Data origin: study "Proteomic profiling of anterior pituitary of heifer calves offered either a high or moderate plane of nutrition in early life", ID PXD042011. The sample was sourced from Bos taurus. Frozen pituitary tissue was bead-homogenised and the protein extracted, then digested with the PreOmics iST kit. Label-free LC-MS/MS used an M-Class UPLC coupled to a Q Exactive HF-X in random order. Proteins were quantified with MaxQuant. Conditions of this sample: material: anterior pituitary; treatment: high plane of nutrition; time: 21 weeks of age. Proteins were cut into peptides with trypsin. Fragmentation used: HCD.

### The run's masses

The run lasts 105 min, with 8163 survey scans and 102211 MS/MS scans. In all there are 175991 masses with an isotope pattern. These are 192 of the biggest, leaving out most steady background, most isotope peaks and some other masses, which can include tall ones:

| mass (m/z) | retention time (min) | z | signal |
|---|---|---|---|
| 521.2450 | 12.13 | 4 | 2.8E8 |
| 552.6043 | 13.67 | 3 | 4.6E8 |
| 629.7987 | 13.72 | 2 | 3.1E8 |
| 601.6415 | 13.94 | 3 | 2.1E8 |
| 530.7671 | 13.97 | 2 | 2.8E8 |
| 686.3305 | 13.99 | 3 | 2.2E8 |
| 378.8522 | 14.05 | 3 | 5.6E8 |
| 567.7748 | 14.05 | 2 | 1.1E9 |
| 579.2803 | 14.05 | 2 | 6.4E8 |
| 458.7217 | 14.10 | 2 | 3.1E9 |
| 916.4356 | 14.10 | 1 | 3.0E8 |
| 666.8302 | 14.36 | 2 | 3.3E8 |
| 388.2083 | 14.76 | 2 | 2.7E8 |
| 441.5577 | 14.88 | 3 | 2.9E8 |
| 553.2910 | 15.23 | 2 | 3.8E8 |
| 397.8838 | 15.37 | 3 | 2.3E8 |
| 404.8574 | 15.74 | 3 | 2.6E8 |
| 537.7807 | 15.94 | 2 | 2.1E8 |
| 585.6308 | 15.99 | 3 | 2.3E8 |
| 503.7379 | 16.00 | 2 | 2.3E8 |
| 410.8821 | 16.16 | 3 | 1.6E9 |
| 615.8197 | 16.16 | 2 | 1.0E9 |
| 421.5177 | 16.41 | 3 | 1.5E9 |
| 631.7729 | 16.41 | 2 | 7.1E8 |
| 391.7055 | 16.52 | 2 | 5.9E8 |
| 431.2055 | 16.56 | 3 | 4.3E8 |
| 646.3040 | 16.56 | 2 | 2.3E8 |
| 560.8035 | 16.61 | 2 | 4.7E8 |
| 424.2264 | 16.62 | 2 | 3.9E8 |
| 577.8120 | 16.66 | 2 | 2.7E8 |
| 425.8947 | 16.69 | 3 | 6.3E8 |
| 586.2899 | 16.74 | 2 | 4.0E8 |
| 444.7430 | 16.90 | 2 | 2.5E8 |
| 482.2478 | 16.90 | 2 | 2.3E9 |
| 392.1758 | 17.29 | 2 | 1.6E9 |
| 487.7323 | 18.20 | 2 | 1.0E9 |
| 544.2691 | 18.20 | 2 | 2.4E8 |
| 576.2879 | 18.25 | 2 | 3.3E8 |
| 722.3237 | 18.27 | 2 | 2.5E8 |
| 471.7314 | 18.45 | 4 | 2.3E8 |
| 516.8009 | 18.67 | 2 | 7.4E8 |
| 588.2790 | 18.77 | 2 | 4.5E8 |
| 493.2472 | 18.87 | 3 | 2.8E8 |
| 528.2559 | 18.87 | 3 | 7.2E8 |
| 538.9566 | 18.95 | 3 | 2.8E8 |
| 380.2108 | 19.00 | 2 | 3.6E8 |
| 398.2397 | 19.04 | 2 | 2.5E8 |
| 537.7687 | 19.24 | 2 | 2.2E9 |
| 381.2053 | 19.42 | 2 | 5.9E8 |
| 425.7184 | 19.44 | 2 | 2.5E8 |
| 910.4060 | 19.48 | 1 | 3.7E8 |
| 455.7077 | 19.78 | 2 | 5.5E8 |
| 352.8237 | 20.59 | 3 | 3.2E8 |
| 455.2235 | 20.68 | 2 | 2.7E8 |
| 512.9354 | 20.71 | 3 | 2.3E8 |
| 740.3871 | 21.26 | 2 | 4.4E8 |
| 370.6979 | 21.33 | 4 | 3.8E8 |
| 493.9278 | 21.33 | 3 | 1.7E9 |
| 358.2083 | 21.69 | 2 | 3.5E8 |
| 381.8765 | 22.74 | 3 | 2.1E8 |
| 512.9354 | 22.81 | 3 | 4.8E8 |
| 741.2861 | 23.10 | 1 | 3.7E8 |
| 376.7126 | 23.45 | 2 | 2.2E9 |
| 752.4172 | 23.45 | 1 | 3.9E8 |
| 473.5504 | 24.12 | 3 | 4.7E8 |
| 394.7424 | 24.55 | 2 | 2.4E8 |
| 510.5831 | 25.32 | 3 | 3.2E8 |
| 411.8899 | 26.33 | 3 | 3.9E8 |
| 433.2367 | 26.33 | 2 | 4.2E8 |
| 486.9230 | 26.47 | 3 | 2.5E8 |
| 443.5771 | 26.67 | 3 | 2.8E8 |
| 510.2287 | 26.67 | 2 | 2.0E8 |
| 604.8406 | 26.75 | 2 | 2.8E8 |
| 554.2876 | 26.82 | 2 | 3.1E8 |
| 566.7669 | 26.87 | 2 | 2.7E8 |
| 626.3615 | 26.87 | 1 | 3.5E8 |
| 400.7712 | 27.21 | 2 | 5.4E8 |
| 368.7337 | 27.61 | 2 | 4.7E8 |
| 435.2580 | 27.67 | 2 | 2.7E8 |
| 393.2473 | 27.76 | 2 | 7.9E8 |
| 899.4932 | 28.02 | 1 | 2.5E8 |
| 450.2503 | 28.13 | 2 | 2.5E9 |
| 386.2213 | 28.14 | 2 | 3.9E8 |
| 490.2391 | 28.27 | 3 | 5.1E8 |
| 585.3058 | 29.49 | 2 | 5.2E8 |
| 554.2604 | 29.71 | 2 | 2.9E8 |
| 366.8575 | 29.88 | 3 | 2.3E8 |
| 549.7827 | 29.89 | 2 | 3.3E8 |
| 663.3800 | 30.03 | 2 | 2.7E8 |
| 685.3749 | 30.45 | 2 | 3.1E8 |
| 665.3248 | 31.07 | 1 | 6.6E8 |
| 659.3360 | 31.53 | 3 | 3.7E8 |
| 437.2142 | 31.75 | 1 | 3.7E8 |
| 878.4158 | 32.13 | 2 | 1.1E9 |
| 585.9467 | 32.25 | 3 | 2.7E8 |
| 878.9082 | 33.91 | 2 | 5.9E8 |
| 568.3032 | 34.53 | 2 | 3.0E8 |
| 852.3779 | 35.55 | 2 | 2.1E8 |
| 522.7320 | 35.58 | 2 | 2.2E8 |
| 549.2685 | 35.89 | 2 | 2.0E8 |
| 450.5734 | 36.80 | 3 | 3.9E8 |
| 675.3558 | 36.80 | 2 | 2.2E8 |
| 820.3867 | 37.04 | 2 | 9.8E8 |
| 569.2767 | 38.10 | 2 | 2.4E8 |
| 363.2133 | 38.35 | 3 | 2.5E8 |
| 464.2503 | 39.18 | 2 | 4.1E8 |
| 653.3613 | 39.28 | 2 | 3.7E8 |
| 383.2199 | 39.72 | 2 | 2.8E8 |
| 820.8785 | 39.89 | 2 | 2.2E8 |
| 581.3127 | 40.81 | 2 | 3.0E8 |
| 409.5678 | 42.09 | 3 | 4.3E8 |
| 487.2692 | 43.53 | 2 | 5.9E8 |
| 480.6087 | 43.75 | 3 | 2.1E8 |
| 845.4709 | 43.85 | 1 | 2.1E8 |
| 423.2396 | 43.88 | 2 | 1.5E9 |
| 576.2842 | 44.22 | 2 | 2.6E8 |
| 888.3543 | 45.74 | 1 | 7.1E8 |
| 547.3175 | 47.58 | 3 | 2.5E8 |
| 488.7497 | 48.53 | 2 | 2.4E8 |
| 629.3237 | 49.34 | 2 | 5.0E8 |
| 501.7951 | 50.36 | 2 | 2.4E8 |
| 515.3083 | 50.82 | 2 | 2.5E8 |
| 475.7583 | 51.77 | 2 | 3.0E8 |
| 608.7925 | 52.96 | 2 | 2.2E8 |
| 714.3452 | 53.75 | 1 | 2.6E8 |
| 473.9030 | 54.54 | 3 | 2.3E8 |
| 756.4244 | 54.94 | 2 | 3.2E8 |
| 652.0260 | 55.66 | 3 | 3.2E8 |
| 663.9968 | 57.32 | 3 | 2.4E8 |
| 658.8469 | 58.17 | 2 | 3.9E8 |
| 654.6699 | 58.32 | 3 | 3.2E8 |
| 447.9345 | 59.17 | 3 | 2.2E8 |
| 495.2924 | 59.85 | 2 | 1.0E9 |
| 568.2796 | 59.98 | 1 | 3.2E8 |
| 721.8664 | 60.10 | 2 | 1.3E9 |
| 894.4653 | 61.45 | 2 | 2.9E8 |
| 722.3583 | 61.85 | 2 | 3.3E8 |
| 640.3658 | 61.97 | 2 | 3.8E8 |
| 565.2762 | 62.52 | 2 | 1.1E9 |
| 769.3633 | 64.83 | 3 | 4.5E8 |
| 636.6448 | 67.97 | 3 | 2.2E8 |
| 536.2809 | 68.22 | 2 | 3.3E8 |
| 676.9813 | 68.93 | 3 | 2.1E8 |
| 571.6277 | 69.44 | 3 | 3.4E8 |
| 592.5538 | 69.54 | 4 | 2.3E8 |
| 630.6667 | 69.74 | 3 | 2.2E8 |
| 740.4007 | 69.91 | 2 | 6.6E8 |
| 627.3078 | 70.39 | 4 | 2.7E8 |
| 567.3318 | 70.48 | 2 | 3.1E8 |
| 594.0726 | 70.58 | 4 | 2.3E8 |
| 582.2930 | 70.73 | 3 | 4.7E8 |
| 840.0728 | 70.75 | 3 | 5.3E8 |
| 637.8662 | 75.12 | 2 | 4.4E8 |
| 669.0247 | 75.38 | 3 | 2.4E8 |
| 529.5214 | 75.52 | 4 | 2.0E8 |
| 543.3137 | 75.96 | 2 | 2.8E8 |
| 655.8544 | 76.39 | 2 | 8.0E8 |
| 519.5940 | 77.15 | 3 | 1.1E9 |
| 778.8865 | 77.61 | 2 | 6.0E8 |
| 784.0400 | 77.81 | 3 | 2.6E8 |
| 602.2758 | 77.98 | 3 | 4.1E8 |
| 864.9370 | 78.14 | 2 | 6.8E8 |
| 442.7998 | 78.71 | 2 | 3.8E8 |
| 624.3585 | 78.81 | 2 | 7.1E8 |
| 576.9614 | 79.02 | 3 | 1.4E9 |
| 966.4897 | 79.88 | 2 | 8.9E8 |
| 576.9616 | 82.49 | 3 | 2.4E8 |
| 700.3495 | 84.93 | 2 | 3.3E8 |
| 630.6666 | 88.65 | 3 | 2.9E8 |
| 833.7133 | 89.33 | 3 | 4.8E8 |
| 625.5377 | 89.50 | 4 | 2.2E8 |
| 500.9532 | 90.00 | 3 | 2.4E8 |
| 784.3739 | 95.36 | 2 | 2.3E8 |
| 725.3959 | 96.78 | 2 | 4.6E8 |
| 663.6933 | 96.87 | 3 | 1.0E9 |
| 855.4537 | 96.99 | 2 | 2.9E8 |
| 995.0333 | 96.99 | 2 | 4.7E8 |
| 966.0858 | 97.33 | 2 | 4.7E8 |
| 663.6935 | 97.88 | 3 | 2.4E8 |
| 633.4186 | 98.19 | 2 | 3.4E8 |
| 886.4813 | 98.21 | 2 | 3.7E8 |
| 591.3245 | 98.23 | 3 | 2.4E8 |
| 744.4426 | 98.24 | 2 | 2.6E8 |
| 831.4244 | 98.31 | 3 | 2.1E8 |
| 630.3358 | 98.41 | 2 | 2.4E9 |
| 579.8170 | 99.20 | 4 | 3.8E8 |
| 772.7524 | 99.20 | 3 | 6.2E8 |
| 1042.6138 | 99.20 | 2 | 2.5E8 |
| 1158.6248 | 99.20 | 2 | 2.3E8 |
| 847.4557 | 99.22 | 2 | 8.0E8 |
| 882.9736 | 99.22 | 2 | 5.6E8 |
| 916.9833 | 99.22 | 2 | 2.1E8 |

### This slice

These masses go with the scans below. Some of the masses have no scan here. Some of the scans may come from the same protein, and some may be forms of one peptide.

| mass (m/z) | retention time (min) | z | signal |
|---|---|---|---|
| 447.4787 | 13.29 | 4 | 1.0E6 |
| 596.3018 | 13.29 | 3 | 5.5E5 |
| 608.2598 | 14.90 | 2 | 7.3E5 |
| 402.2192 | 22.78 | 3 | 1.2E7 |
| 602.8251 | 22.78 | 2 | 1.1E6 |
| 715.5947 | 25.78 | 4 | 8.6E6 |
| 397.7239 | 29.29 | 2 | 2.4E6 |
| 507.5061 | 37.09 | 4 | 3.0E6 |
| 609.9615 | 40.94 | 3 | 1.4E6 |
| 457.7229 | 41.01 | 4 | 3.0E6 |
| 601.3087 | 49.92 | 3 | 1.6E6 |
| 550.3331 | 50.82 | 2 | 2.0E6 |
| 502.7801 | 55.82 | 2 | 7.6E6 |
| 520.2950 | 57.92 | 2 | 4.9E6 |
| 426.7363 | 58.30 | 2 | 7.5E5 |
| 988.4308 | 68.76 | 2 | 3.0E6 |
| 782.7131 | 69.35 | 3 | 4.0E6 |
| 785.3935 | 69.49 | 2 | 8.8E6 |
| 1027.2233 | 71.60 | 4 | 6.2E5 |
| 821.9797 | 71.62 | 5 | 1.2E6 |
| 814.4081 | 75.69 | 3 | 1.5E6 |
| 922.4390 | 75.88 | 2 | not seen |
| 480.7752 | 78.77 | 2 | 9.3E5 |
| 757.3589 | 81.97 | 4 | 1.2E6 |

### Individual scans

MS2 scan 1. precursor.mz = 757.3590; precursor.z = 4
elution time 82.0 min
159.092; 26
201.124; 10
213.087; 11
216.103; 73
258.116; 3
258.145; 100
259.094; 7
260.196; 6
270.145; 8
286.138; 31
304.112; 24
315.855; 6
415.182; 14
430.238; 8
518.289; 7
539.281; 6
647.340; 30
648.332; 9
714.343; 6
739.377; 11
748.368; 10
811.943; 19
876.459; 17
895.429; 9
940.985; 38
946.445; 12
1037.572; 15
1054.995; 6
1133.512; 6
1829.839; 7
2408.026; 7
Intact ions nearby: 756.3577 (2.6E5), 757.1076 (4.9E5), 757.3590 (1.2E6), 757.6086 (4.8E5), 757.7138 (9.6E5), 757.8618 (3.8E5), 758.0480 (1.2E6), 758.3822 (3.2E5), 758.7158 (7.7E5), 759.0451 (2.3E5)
Matched peaks:
  260.196 y2
  748.368 y6
  895.429 y7
  258.145 b2
  518.289 b4
  647.340 b5
  946.445 b8
  159.092 W immonium
Possible identities: {"KEFLEPDSWETLDHQQFFTEEELK selected as M+1": 0.90}
Protein: Nucleobindin 2 (NUCB2, F6Q8A8)

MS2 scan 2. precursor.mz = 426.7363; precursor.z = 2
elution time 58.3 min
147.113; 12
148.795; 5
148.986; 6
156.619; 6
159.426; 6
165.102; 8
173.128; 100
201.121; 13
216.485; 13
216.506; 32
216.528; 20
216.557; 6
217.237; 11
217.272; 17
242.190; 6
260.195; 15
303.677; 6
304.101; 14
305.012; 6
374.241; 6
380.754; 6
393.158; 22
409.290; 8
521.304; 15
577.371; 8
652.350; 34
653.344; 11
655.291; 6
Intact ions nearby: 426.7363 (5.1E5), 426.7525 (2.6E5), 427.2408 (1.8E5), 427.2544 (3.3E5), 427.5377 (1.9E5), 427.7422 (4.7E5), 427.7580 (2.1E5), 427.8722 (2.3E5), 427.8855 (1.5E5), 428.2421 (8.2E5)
Matched peaks:
  147.113 y1
  260.195 y2
  374.241 y3
  521.304 y4
  652.350 y5
  201.121 b2
  173.128 a2
  393.158 internal-MFN
Possible identities: {"SLMFNLK": 0.99}
Protein: Death-inducer obliterator 1 (DIDO1, E1BCR2)

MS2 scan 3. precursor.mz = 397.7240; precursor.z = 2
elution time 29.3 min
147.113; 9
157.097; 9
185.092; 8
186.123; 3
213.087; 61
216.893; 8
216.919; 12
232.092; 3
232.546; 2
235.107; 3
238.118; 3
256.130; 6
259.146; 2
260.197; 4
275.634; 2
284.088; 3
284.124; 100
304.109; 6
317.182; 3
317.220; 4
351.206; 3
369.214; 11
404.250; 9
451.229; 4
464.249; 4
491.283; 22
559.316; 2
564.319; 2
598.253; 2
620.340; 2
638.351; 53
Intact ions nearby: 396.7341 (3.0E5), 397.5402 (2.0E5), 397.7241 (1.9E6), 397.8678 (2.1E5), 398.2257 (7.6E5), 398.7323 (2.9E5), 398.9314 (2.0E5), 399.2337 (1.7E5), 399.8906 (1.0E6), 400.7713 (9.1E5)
Matched peaks:
  147.113 y1
  260.197 y2
  317.220 y3
  404.250 y4
  491.283 y5
  638.351 y6
  369.214 y7^2+
  157.097 b2
  620.340 y6-H2O
  232.092 internal-SSG
Possible identities: {"GVFSSGLK": 0.99}
Protein: Succinate--CoA ligase [GDP-forming] subunit beta, mitochondrial (SUCLG2, Q3MHX5)

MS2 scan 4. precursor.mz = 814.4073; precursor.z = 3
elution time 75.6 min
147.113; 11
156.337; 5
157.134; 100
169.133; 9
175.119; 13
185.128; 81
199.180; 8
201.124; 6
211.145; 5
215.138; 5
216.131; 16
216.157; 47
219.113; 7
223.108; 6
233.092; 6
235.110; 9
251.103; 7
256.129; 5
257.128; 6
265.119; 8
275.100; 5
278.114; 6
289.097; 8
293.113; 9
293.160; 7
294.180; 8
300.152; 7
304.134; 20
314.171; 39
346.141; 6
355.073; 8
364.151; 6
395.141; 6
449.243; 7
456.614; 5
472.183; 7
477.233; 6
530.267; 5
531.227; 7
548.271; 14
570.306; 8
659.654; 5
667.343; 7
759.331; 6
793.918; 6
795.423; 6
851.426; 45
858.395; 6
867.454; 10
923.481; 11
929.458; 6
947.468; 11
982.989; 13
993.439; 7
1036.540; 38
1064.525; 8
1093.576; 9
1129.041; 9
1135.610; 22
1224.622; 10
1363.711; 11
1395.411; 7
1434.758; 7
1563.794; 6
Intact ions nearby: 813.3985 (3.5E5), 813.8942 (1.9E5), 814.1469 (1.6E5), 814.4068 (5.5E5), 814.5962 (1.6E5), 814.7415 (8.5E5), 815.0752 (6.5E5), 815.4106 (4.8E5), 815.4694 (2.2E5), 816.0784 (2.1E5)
Matched peaks:
  147.113 y1
  294.180 y2
  667.343 y5
  851.426 y7
  1036.540 y9
  1135.610 y10
  1363.711 y12
  1434.758 y13
  1563.794 y14
  867.454 y16^2+
  947.468 y17^2+
  982.989 y18^2+
  1064.525 y19^2+
  1129.041 y20^2+
  185.128 b2
  314.171 b3
  477.233 b4
  548.271 b5
  530.267 b5-H2O
  157.134 a2
  265.119 internal-EY-CO
  275.100 internal-EY-H2O
  289.097 internal-AC[Carbamidomethyl]G
  293.113 internal-EY
  300.152 internal-GIE
  346.141 internal-EYA-H2O
  364.151 internal-EYA
Possible identities: {"ALEYAC[Carbamidomethyl]GIEAEVVGKPSPEFFK": 0.99}
Protein: Phospholysine phosphohistidine inorganic pyrophosphate phosphatase (LHPP, Q0VD18)

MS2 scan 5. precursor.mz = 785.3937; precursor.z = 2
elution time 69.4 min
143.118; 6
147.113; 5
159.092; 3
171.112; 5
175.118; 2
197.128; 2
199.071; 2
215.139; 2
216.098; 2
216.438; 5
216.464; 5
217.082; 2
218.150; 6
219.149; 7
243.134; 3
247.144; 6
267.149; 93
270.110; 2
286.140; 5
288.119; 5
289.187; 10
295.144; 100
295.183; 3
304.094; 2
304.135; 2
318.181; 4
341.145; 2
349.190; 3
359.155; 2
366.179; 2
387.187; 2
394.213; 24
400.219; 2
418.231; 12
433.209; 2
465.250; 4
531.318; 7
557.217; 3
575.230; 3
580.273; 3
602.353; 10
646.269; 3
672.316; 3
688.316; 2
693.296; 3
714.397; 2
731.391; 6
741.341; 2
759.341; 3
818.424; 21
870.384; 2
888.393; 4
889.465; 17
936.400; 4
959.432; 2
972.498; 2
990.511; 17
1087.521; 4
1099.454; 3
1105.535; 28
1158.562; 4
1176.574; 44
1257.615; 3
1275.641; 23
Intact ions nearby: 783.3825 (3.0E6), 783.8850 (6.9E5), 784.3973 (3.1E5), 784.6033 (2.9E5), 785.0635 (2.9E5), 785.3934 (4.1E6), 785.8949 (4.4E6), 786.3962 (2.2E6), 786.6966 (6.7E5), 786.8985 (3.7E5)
Matched peaks:
  147.113 y1
  218.150 y2
  289.187 y3
  418.231 y4
  531.318 y5
  602.353 y6
  731.391 y7
  818.424 y8
  889.465 y9
  990.511 y10
  1105.535 y11
  1176.574 y12
  1275.641 y13
  295.144 b2
  394.213 b3
  465.250 b4
  580.273 b5
  400.219 y4-H2O
  972.498 y10-H2O
  1087.521 y11-H2O
  1158.562 y12-H2O
  267.149 a2
  143.118 internal-VA-CO
  171.112 internal-VA
  199.071 internal-DT-H2O
  215.139 internal-LE-CO
  217.082 internal-DT
  219.149 internal-FV-CO
  243.134 internal-LE
  247.144 internal-FV
  270.110 internal-ADT-H2O
  286.140 internal-VAD
  288.119 internal-ADT
  318.181 internal-FVA
  359.155 internal-ADTA
  387.187 internal-VADT
  433.209 internal-FVAD
Possible identities: {"FFVADTASEALEAAK": 0.99}
Protein: a variant or close relative of Succinate--CoA ligase [GDP-forming] subunit beta, mitochondrial (SUCLG2, Q3MHX5)

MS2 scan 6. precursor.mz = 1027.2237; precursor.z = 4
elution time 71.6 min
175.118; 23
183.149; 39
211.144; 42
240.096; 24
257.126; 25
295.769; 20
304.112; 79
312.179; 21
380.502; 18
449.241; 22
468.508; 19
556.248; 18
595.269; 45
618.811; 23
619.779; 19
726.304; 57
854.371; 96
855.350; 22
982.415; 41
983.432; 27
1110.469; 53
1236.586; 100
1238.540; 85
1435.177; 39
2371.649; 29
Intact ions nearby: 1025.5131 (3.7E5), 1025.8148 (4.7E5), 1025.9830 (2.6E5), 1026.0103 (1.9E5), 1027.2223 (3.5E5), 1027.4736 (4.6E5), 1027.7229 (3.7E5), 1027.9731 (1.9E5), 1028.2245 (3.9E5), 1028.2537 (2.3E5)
Matched peaks:
  175.118 y1
  312.179 y2
  449.241 y3
  1236.586 y10
  595.269 b5
  726.304 b6
  854.371 b7
  982.415 b8
  1110.469 b9
  1238.540 b10
  619.779 b10^2+
  183.149 internal-PL-CO
  211.144 internal-PL
  257.126 internal-QQ
Possible identities: {"RGSMYMQQQQPLLSTQDFNMAADIDPQNADVYHHR": 0.90}
Protein: Mitochondrial import receptor subunit TOM70 (TOMM70, Q08E34)

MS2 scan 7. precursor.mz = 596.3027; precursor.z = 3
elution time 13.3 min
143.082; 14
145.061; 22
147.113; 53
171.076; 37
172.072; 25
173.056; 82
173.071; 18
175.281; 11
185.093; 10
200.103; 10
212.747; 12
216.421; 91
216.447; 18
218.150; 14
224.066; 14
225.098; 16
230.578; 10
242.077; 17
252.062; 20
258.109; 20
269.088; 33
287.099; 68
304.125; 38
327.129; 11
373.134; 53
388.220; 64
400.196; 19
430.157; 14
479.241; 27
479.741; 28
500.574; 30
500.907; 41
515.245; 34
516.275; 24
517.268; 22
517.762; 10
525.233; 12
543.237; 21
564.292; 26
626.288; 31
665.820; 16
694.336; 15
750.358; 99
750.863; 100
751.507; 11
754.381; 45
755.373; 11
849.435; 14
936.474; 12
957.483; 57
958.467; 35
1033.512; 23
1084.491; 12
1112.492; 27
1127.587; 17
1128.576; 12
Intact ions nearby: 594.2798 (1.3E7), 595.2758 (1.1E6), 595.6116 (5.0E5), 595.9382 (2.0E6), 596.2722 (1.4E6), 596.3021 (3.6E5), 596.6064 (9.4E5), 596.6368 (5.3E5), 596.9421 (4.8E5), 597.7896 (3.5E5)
Matched peaks:
  147.113 y1
  218.150 y2
  849.435 y9
  936.474 y10
  1033.512 y11
  517.268 y11^2+
  400.196 b3
  626.288 b5
  754.381 b6
  479.241 b4-H2O
Possible identities: {"ERNPEKPSSSEASLGAK": 0.90}
Protein: Nuclear speckle splicing regulatory protein 1 (NSRP1, Q2KIC0)

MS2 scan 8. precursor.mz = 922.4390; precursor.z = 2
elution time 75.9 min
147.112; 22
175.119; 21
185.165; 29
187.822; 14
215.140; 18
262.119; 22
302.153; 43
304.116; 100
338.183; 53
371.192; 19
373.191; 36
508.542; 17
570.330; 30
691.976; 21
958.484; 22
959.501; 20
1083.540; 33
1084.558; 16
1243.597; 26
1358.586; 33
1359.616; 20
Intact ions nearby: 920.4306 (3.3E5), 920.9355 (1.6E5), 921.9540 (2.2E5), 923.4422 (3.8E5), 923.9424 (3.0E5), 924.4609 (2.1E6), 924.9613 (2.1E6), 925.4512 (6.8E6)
Matched peaks:
  175.119 y1
  338.183 y2
  1083.540 y9
  1243.597 y10
  1358.586 y11
  302.153 b3
  373.191 b4
Possible identities: {"GLMAIDC[Carbamidomethyl]PYTGIVDYR": 0.90}
Protein: L-2-hydroxyglutarate dehydrogenase, mitochondrial (L2HGDH, A7MBI3)

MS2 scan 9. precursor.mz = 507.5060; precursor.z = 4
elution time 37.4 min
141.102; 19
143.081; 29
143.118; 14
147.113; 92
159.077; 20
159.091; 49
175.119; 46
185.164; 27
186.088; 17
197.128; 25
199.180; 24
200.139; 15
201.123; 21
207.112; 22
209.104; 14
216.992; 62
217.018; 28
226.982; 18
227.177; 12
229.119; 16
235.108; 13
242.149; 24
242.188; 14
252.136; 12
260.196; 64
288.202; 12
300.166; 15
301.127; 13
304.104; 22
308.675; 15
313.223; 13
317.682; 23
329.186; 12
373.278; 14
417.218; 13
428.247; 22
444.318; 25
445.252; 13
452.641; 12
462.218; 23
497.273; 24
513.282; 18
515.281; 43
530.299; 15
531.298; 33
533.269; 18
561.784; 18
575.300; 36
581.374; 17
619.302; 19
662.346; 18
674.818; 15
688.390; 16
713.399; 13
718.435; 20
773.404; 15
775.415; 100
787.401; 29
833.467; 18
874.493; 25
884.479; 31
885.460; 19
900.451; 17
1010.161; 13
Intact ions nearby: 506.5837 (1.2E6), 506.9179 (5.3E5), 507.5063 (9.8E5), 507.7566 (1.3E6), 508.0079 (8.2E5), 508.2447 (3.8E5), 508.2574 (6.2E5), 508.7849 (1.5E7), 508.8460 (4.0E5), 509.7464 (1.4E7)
Matched peaks:
  147.113 y1
  260.196 y2
  373.278 y3
  444.318 y4
  581.374 y5
  718.435 y6
  833.467 y7
  561.784 y10^2+
  619.302 y11^2+
  200.139 b2
  313.223 b3
  428.247 b4
  515.281 b5
  662.346 b6
  242.188 y2-H2O
  674.818 y12-NH3^2+
  497.273 b5-H2O
Possible identities: {"AKLDSFQDTGMDHHALLK": 0.99}
Protein: Nucleobindin 2 (NUCB2, F6Q8A8)

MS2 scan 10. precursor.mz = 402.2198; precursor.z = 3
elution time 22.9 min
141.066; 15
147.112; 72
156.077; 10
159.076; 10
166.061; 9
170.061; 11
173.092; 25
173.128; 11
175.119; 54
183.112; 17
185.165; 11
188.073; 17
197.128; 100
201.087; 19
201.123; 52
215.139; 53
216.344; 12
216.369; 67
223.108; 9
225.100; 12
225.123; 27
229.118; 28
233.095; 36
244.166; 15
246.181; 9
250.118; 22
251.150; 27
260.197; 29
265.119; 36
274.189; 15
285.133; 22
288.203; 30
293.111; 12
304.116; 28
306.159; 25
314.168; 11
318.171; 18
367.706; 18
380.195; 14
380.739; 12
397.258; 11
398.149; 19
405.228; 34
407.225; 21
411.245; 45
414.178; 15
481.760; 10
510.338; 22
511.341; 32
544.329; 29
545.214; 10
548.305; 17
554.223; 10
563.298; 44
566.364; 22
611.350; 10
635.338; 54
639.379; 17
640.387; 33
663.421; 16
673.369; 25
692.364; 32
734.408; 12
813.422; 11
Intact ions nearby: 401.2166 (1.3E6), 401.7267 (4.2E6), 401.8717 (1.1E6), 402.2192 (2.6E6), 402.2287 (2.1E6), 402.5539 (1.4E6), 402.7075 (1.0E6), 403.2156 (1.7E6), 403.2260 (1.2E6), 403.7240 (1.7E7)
Matched peaks:
  175.119 y1
  274.189 y2
  411.245 y3
  548.305 y4
  635.338 y5
  318.171 y5^2+
  734.408 y6
  367.706 y6^2+
  481.760 y8^2+
  225.123 b2-H2O
  215.139 a2
Possible identities: {"ELDLVSHHVR": 0.99}
Protein: Nucleobindin 2 (NUCB2, F6Q8A8)

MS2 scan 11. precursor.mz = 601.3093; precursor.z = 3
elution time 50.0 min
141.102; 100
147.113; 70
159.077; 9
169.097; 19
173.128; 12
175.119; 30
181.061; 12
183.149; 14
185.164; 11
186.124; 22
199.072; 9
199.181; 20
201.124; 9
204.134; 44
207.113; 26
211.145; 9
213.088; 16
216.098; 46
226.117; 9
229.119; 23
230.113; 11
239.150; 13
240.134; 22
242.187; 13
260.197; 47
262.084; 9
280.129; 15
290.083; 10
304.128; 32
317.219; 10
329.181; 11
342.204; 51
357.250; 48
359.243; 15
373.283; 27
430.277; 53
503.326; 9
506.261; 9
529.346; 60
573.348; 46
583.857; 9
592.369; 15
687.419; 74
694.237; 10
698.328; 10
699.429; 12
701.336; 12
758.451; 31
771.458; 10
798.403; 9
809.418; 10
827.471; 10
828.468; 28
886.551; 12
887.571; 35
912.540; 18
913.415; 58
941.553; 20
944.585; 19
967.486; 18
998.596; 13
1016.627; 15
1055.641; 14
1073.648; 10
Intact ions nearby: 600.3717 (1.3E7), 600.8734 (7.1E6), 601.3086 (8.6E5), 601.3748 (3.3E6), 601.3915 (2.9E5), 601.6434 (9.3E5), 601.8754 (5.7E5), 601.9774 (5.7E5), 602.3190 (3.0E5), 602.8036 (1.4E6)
Matched peaks:
  175.119 y1
  359.243 y3
  430.277 y4
  529.346 y5
  687.419 y7
  758.451 y8
  216.098 b2
  329.181 b3
  701.336 b6
  798.403 b7
  913.415 b8
  199.072 b2-NH3
  230.113 internal-ASA
Possible identities: {"SQIKEDPDMASAVAAIR": 0.99}
Protein: Translation initiation factor eIF2B subunit alpha (EIF2B1, Q0IIF2)

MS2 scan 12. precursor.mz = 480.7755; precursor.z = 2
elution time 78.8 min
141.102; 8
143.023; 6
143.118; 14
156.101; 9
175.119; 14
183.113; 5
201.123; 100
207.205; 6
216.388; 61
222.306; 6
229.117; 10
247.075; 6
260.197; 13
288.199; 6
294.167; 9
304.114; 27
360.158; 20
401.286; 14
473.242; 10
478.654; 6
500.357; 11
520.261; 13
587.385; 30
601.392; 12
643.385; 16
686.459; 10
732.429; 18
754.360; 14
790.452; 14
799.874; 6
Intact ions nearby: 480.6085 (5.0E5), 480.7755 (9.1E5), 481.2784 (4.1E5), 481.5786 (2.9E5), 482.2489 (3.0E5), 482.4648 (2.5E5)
Matched peaks:
  260.197 y2
  601.392 y5
  732.429 y6
  229.117 b2
  360.158 b3
  201.123 a2
  473.242 internal-IMDI
Possible identities: {"DIMDIIIK": 0.80}
Protein: L-2-hydroxyglutarate dehydrogenase, mitochondrial (L2HGDH, A7MBI3), if the peptide is right
Further peaks fit a co-eluting peptide: RHPEYAVSVLLR (3+), giving y1 175.119, y2 288.199, b2 294.167, y3 401.286, y4 500.357, b4 520.261, y5 587.385, b6 754.360

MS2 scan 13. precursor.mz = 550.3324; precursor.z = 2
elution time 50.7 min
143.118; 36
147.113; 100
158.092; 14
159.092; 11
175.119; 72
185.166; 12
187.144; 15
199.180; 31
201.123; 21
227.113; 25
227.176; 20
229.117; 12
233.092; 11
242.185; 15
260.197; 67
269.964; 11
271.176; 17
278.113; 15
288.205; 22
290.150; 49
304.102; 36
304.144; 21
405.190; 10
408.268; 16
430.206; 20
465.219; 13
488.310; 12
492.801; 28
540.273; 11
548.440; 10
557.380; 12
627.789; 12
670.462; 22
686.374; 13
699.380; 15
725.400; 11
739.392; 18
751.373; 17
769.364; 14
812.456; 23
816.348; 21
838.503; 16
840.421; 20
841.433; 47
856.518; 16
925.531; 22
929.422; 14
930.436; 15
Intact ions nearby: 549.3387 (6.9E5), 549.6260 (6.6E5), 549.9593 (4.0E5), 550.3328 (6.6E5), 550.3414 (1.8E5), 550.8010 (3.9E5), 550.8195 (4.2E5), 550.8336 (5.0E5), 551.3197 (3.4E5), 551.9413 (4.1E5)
Matched peaks:
  175.119 y1
  288.205 y2
  557.380 y5
  670.462 y6
  856.518 y8
  430.206 b4
  699.380 b7
  812.456 b8
  925.531 b9
  158.092 y1-NH3
  271.176 y2-NH3
  838.503 y8-H2O
  227.113 b2-NH3
Possible identities: {"SRADLVGLLR": 0.99}
Protein: Phospholysine phosphohistidine inorganic pyrophosphate phosphatase (LHPP, Q0VD18)

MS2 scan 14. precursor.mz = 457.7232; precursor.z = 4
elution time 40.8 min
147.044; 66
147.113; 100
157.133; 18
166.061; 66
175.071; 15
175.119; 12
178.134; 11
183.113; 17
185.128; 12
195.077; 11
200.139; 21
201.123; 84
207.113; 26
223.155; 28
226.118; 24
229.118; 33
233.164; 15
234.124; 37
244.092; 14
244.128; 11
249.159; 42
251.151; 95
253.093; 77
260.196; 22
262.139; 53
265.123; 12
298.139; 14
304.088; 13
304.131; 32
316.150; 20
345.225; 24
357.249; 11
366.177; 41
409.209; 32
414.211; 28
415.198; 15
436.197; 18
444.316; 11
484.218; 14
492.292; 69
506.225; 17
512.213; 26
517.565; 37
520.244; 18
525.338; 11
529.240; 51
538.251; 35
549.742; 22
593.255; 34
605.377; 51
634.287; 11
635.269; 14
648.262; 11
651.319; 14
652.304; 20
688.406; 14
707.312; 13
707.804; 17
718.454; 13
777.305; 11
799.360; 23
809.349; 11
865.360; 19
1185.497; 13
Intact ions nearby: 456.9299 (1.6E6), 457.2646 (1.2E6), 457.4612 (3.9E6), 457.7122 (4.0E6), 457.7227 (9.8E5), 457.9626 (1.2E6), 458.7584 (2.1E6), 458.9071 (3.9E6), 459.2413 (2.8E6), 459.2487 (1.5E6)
Compared with scan 9, this peptide measures about 199.13 Da lighter. Shared peaks include that scan's y1, y2 and y4. Moved by the same mass: scan 9's b4 to 229.118 (b2 here), b5 to 316.150 (b3 here).
Matched peaks:
  147.113 y1
  260.196 y2
  444.316 y4
  229.118 b2
  316.150 b3
  298.139 b3-H2O
  201.123 a2
Possible identities: {"LDSFQDTGMDHHALLK": 0.90}
Protein: Nucleobindin 2 (NUCB2, F6Q8A8)
Further peaks fit a co-eluting peptide: HKPSSNILFLGR (3+), giving y1 175.119, y3 345.225, y4 492.292, y5 605.377, b6 651.319

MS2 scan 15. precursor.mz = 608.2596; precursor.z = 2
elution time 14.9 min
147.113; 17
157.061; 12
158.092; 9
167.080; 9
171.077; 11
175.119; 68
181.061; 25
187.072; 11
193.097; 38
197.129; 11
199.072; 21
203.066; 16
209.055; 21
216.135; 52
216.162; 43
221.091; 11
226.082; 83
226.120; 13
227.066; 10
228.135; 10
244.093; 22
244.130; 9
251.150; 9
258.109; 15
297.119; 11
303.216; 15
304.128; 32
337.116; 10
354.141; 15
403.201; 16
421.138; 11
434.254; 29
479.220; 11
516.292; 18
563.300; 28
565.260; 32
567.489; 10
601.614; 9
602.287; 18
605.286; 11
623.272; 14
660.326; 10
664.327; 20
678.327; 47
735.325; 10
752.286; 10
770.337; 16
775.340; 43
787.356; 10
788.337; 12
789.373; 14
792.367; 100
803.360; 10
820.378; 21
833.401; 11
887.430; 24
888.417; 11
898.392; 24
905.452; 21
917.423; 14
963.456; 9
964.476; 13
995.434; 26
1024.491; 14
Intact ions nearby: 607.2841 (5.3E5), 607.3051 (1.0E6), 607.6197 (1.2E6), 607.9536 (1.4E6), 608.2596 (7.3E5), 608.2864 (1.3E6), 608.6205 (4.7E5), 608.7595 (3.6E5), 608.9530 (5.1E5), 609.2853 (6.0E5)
Matched peaks:
  175.119 y1
  565.260 y5
  664.327 y6
  995.434 y9
  221.091 b2
  158.092 y1-NH3
  193.097 a2
Possible identities: {"GYSDEVSSESR": 0.55}
Protein: Nuclear speckle splicing regulatory protein 1 (NSRP1, Q2KIC0), if the peptide is right

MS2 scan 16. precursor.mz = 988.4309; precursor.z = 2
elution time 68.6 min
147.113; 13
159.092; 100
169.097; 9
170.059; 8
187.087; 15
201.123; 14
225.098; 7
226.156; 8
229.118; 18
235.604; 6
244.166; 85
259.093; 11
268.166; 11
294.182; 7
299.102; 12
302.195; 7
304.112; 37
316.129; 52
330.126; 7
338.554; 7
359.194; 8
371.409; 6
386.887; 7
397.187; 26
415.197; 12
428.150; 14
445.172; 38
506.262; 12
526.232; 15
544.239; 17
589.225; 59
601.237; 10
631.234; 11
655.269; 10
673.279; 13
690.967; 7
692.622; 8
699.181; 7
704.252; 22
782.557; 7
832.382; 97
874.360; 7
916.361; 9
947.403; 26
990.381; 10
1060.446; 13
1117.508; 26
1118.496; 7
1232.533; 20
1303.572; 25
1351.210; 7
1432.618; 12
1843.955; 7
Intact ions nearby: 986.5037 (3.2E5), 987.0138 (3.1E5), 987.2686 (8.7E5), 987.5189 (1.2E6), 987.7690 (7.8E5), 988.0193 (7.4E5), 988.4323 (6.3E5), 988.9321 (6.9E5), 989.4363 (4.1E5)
Matched peaks:
  147.113 y1
  244.166 y2
  359.194 y3
  506.262 y4
  832.382 y7
  947.403 y8
  1117.508 y10
  1232.533 y11
  1303.572 y12
  1432.618 y13
  874.360 y15^2+
  229.118 b2
  415.197 b3
  544.239 b4
  673.279 b5
  916.361 b8
  226.156 y2-H2O
  397.187 b3-H2O
  526.232 b4-H2O
  655.269 b5-H2O
  201.123 a2
  259.093 internal-EE
  316.129 internal-WE
  330.126 internal-EEA
  445.172 internal-WEE
  589.225 internal-PNDFD
  159.092 W immonium
Possible identities: {"EVWEEADGLDPNDFDPK": 0.99}
Protein: Nucleobindin 2 (NUCB2, F6Q8A8)

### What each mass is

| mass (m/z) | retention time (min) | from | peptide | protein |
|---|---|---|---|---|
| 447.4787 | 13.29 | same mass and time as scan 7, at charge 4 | ERNPEKPSSSEASLGAK | NSRP1 |
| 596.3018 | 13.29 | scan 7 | ERNPEKPSSSEASLGAK | NSRP1 |
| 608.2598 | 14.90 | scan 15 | GYSDEVSSESR (uncertain) | NSRP1, if the peptide is right |
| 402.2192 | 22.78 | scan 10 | ELDLVSHHVR | NUCB2 |
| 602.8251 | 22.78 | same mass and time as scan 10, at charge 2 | ELDLVSHHVR | NUCB2 |
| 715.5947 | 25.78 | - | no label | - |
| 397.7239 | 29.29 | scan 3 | GVFSSGLK | SUCLG2 |
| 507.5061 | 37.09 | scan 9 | AKLDSFQDTGMDHHALLK | NUCB2 |
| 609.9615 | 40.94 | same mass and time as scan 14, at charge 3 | LDSFQDTGMDHHALLK | NUCB2 |
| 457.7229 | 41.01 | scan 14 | LDSFQDTGMDHHALLK | NUCB2 |
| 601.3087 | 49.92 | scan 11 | SQIKEDPDMASAVAAIR | EIF2B1 |
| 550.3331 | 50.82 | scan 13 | SRADLVGLLR | LHPP |
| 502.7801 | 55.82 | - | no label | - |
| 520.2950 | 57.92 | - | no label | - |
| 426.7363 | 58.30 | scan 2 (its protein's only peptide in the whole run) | SLMFNLK | DIDO1 (rests on one peptide) |
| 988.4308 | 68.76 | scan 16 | EVWEEADGLDPNDFDPK | NUCB2 |
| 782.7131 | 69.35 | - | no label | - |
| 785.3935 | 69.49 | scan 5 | FFVADTASEALEAAK | a variant or close relative of SUCLG2 |
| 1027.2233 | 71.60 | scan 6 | RGSMYMQQQQPLLSTQDFNMAADIDPQNADVYHHR | TOMM70 |
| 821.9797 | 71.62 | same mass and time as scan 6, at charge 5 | RGSMYMQQQQPLLSTQDFNMAADIDPQNADVYHHR | TOMM70 |
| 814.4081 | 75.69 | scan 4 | ALEYAC[Carbamidomethyl]GIEAEVVGKPSPEFFK | LHPP |
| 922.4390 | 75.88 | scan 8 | GLMAIDC[Carbamidomethyl]PYTGIVDYR | L2HGDH |
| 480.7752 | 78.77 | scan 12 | DIMDIIIK (uncertain) | L2HGDH, if the peptide is right |
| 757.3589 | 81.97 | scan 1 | KEFLEPDSWETLDHQQFFTEEELK selected as M+1 | NUCB2 |

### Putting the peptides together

- Scans 1, 9, 10, 14 and 16: 5 peptides of Nucleobindin 2 (NUCB2, F6Q8A8). These scans cover residues 105-114, 134-151, 245-261 and 339-362 of its 429 residues.
- Scans 3 and 5: 2 peptides of Succinate--CoA ligase [GDP-forming] subunit beta, mitochondrial (SUCLG2, Q3MHX5) or of its close relatives.
- Scans 4 and 13: 2 peptides of Phospholysine phosphohistidine inorganic pyrophosphate phosphatase (LHPP, Q0VD18). These scans cover residues 60-69 and 175-196 of its 270 residues.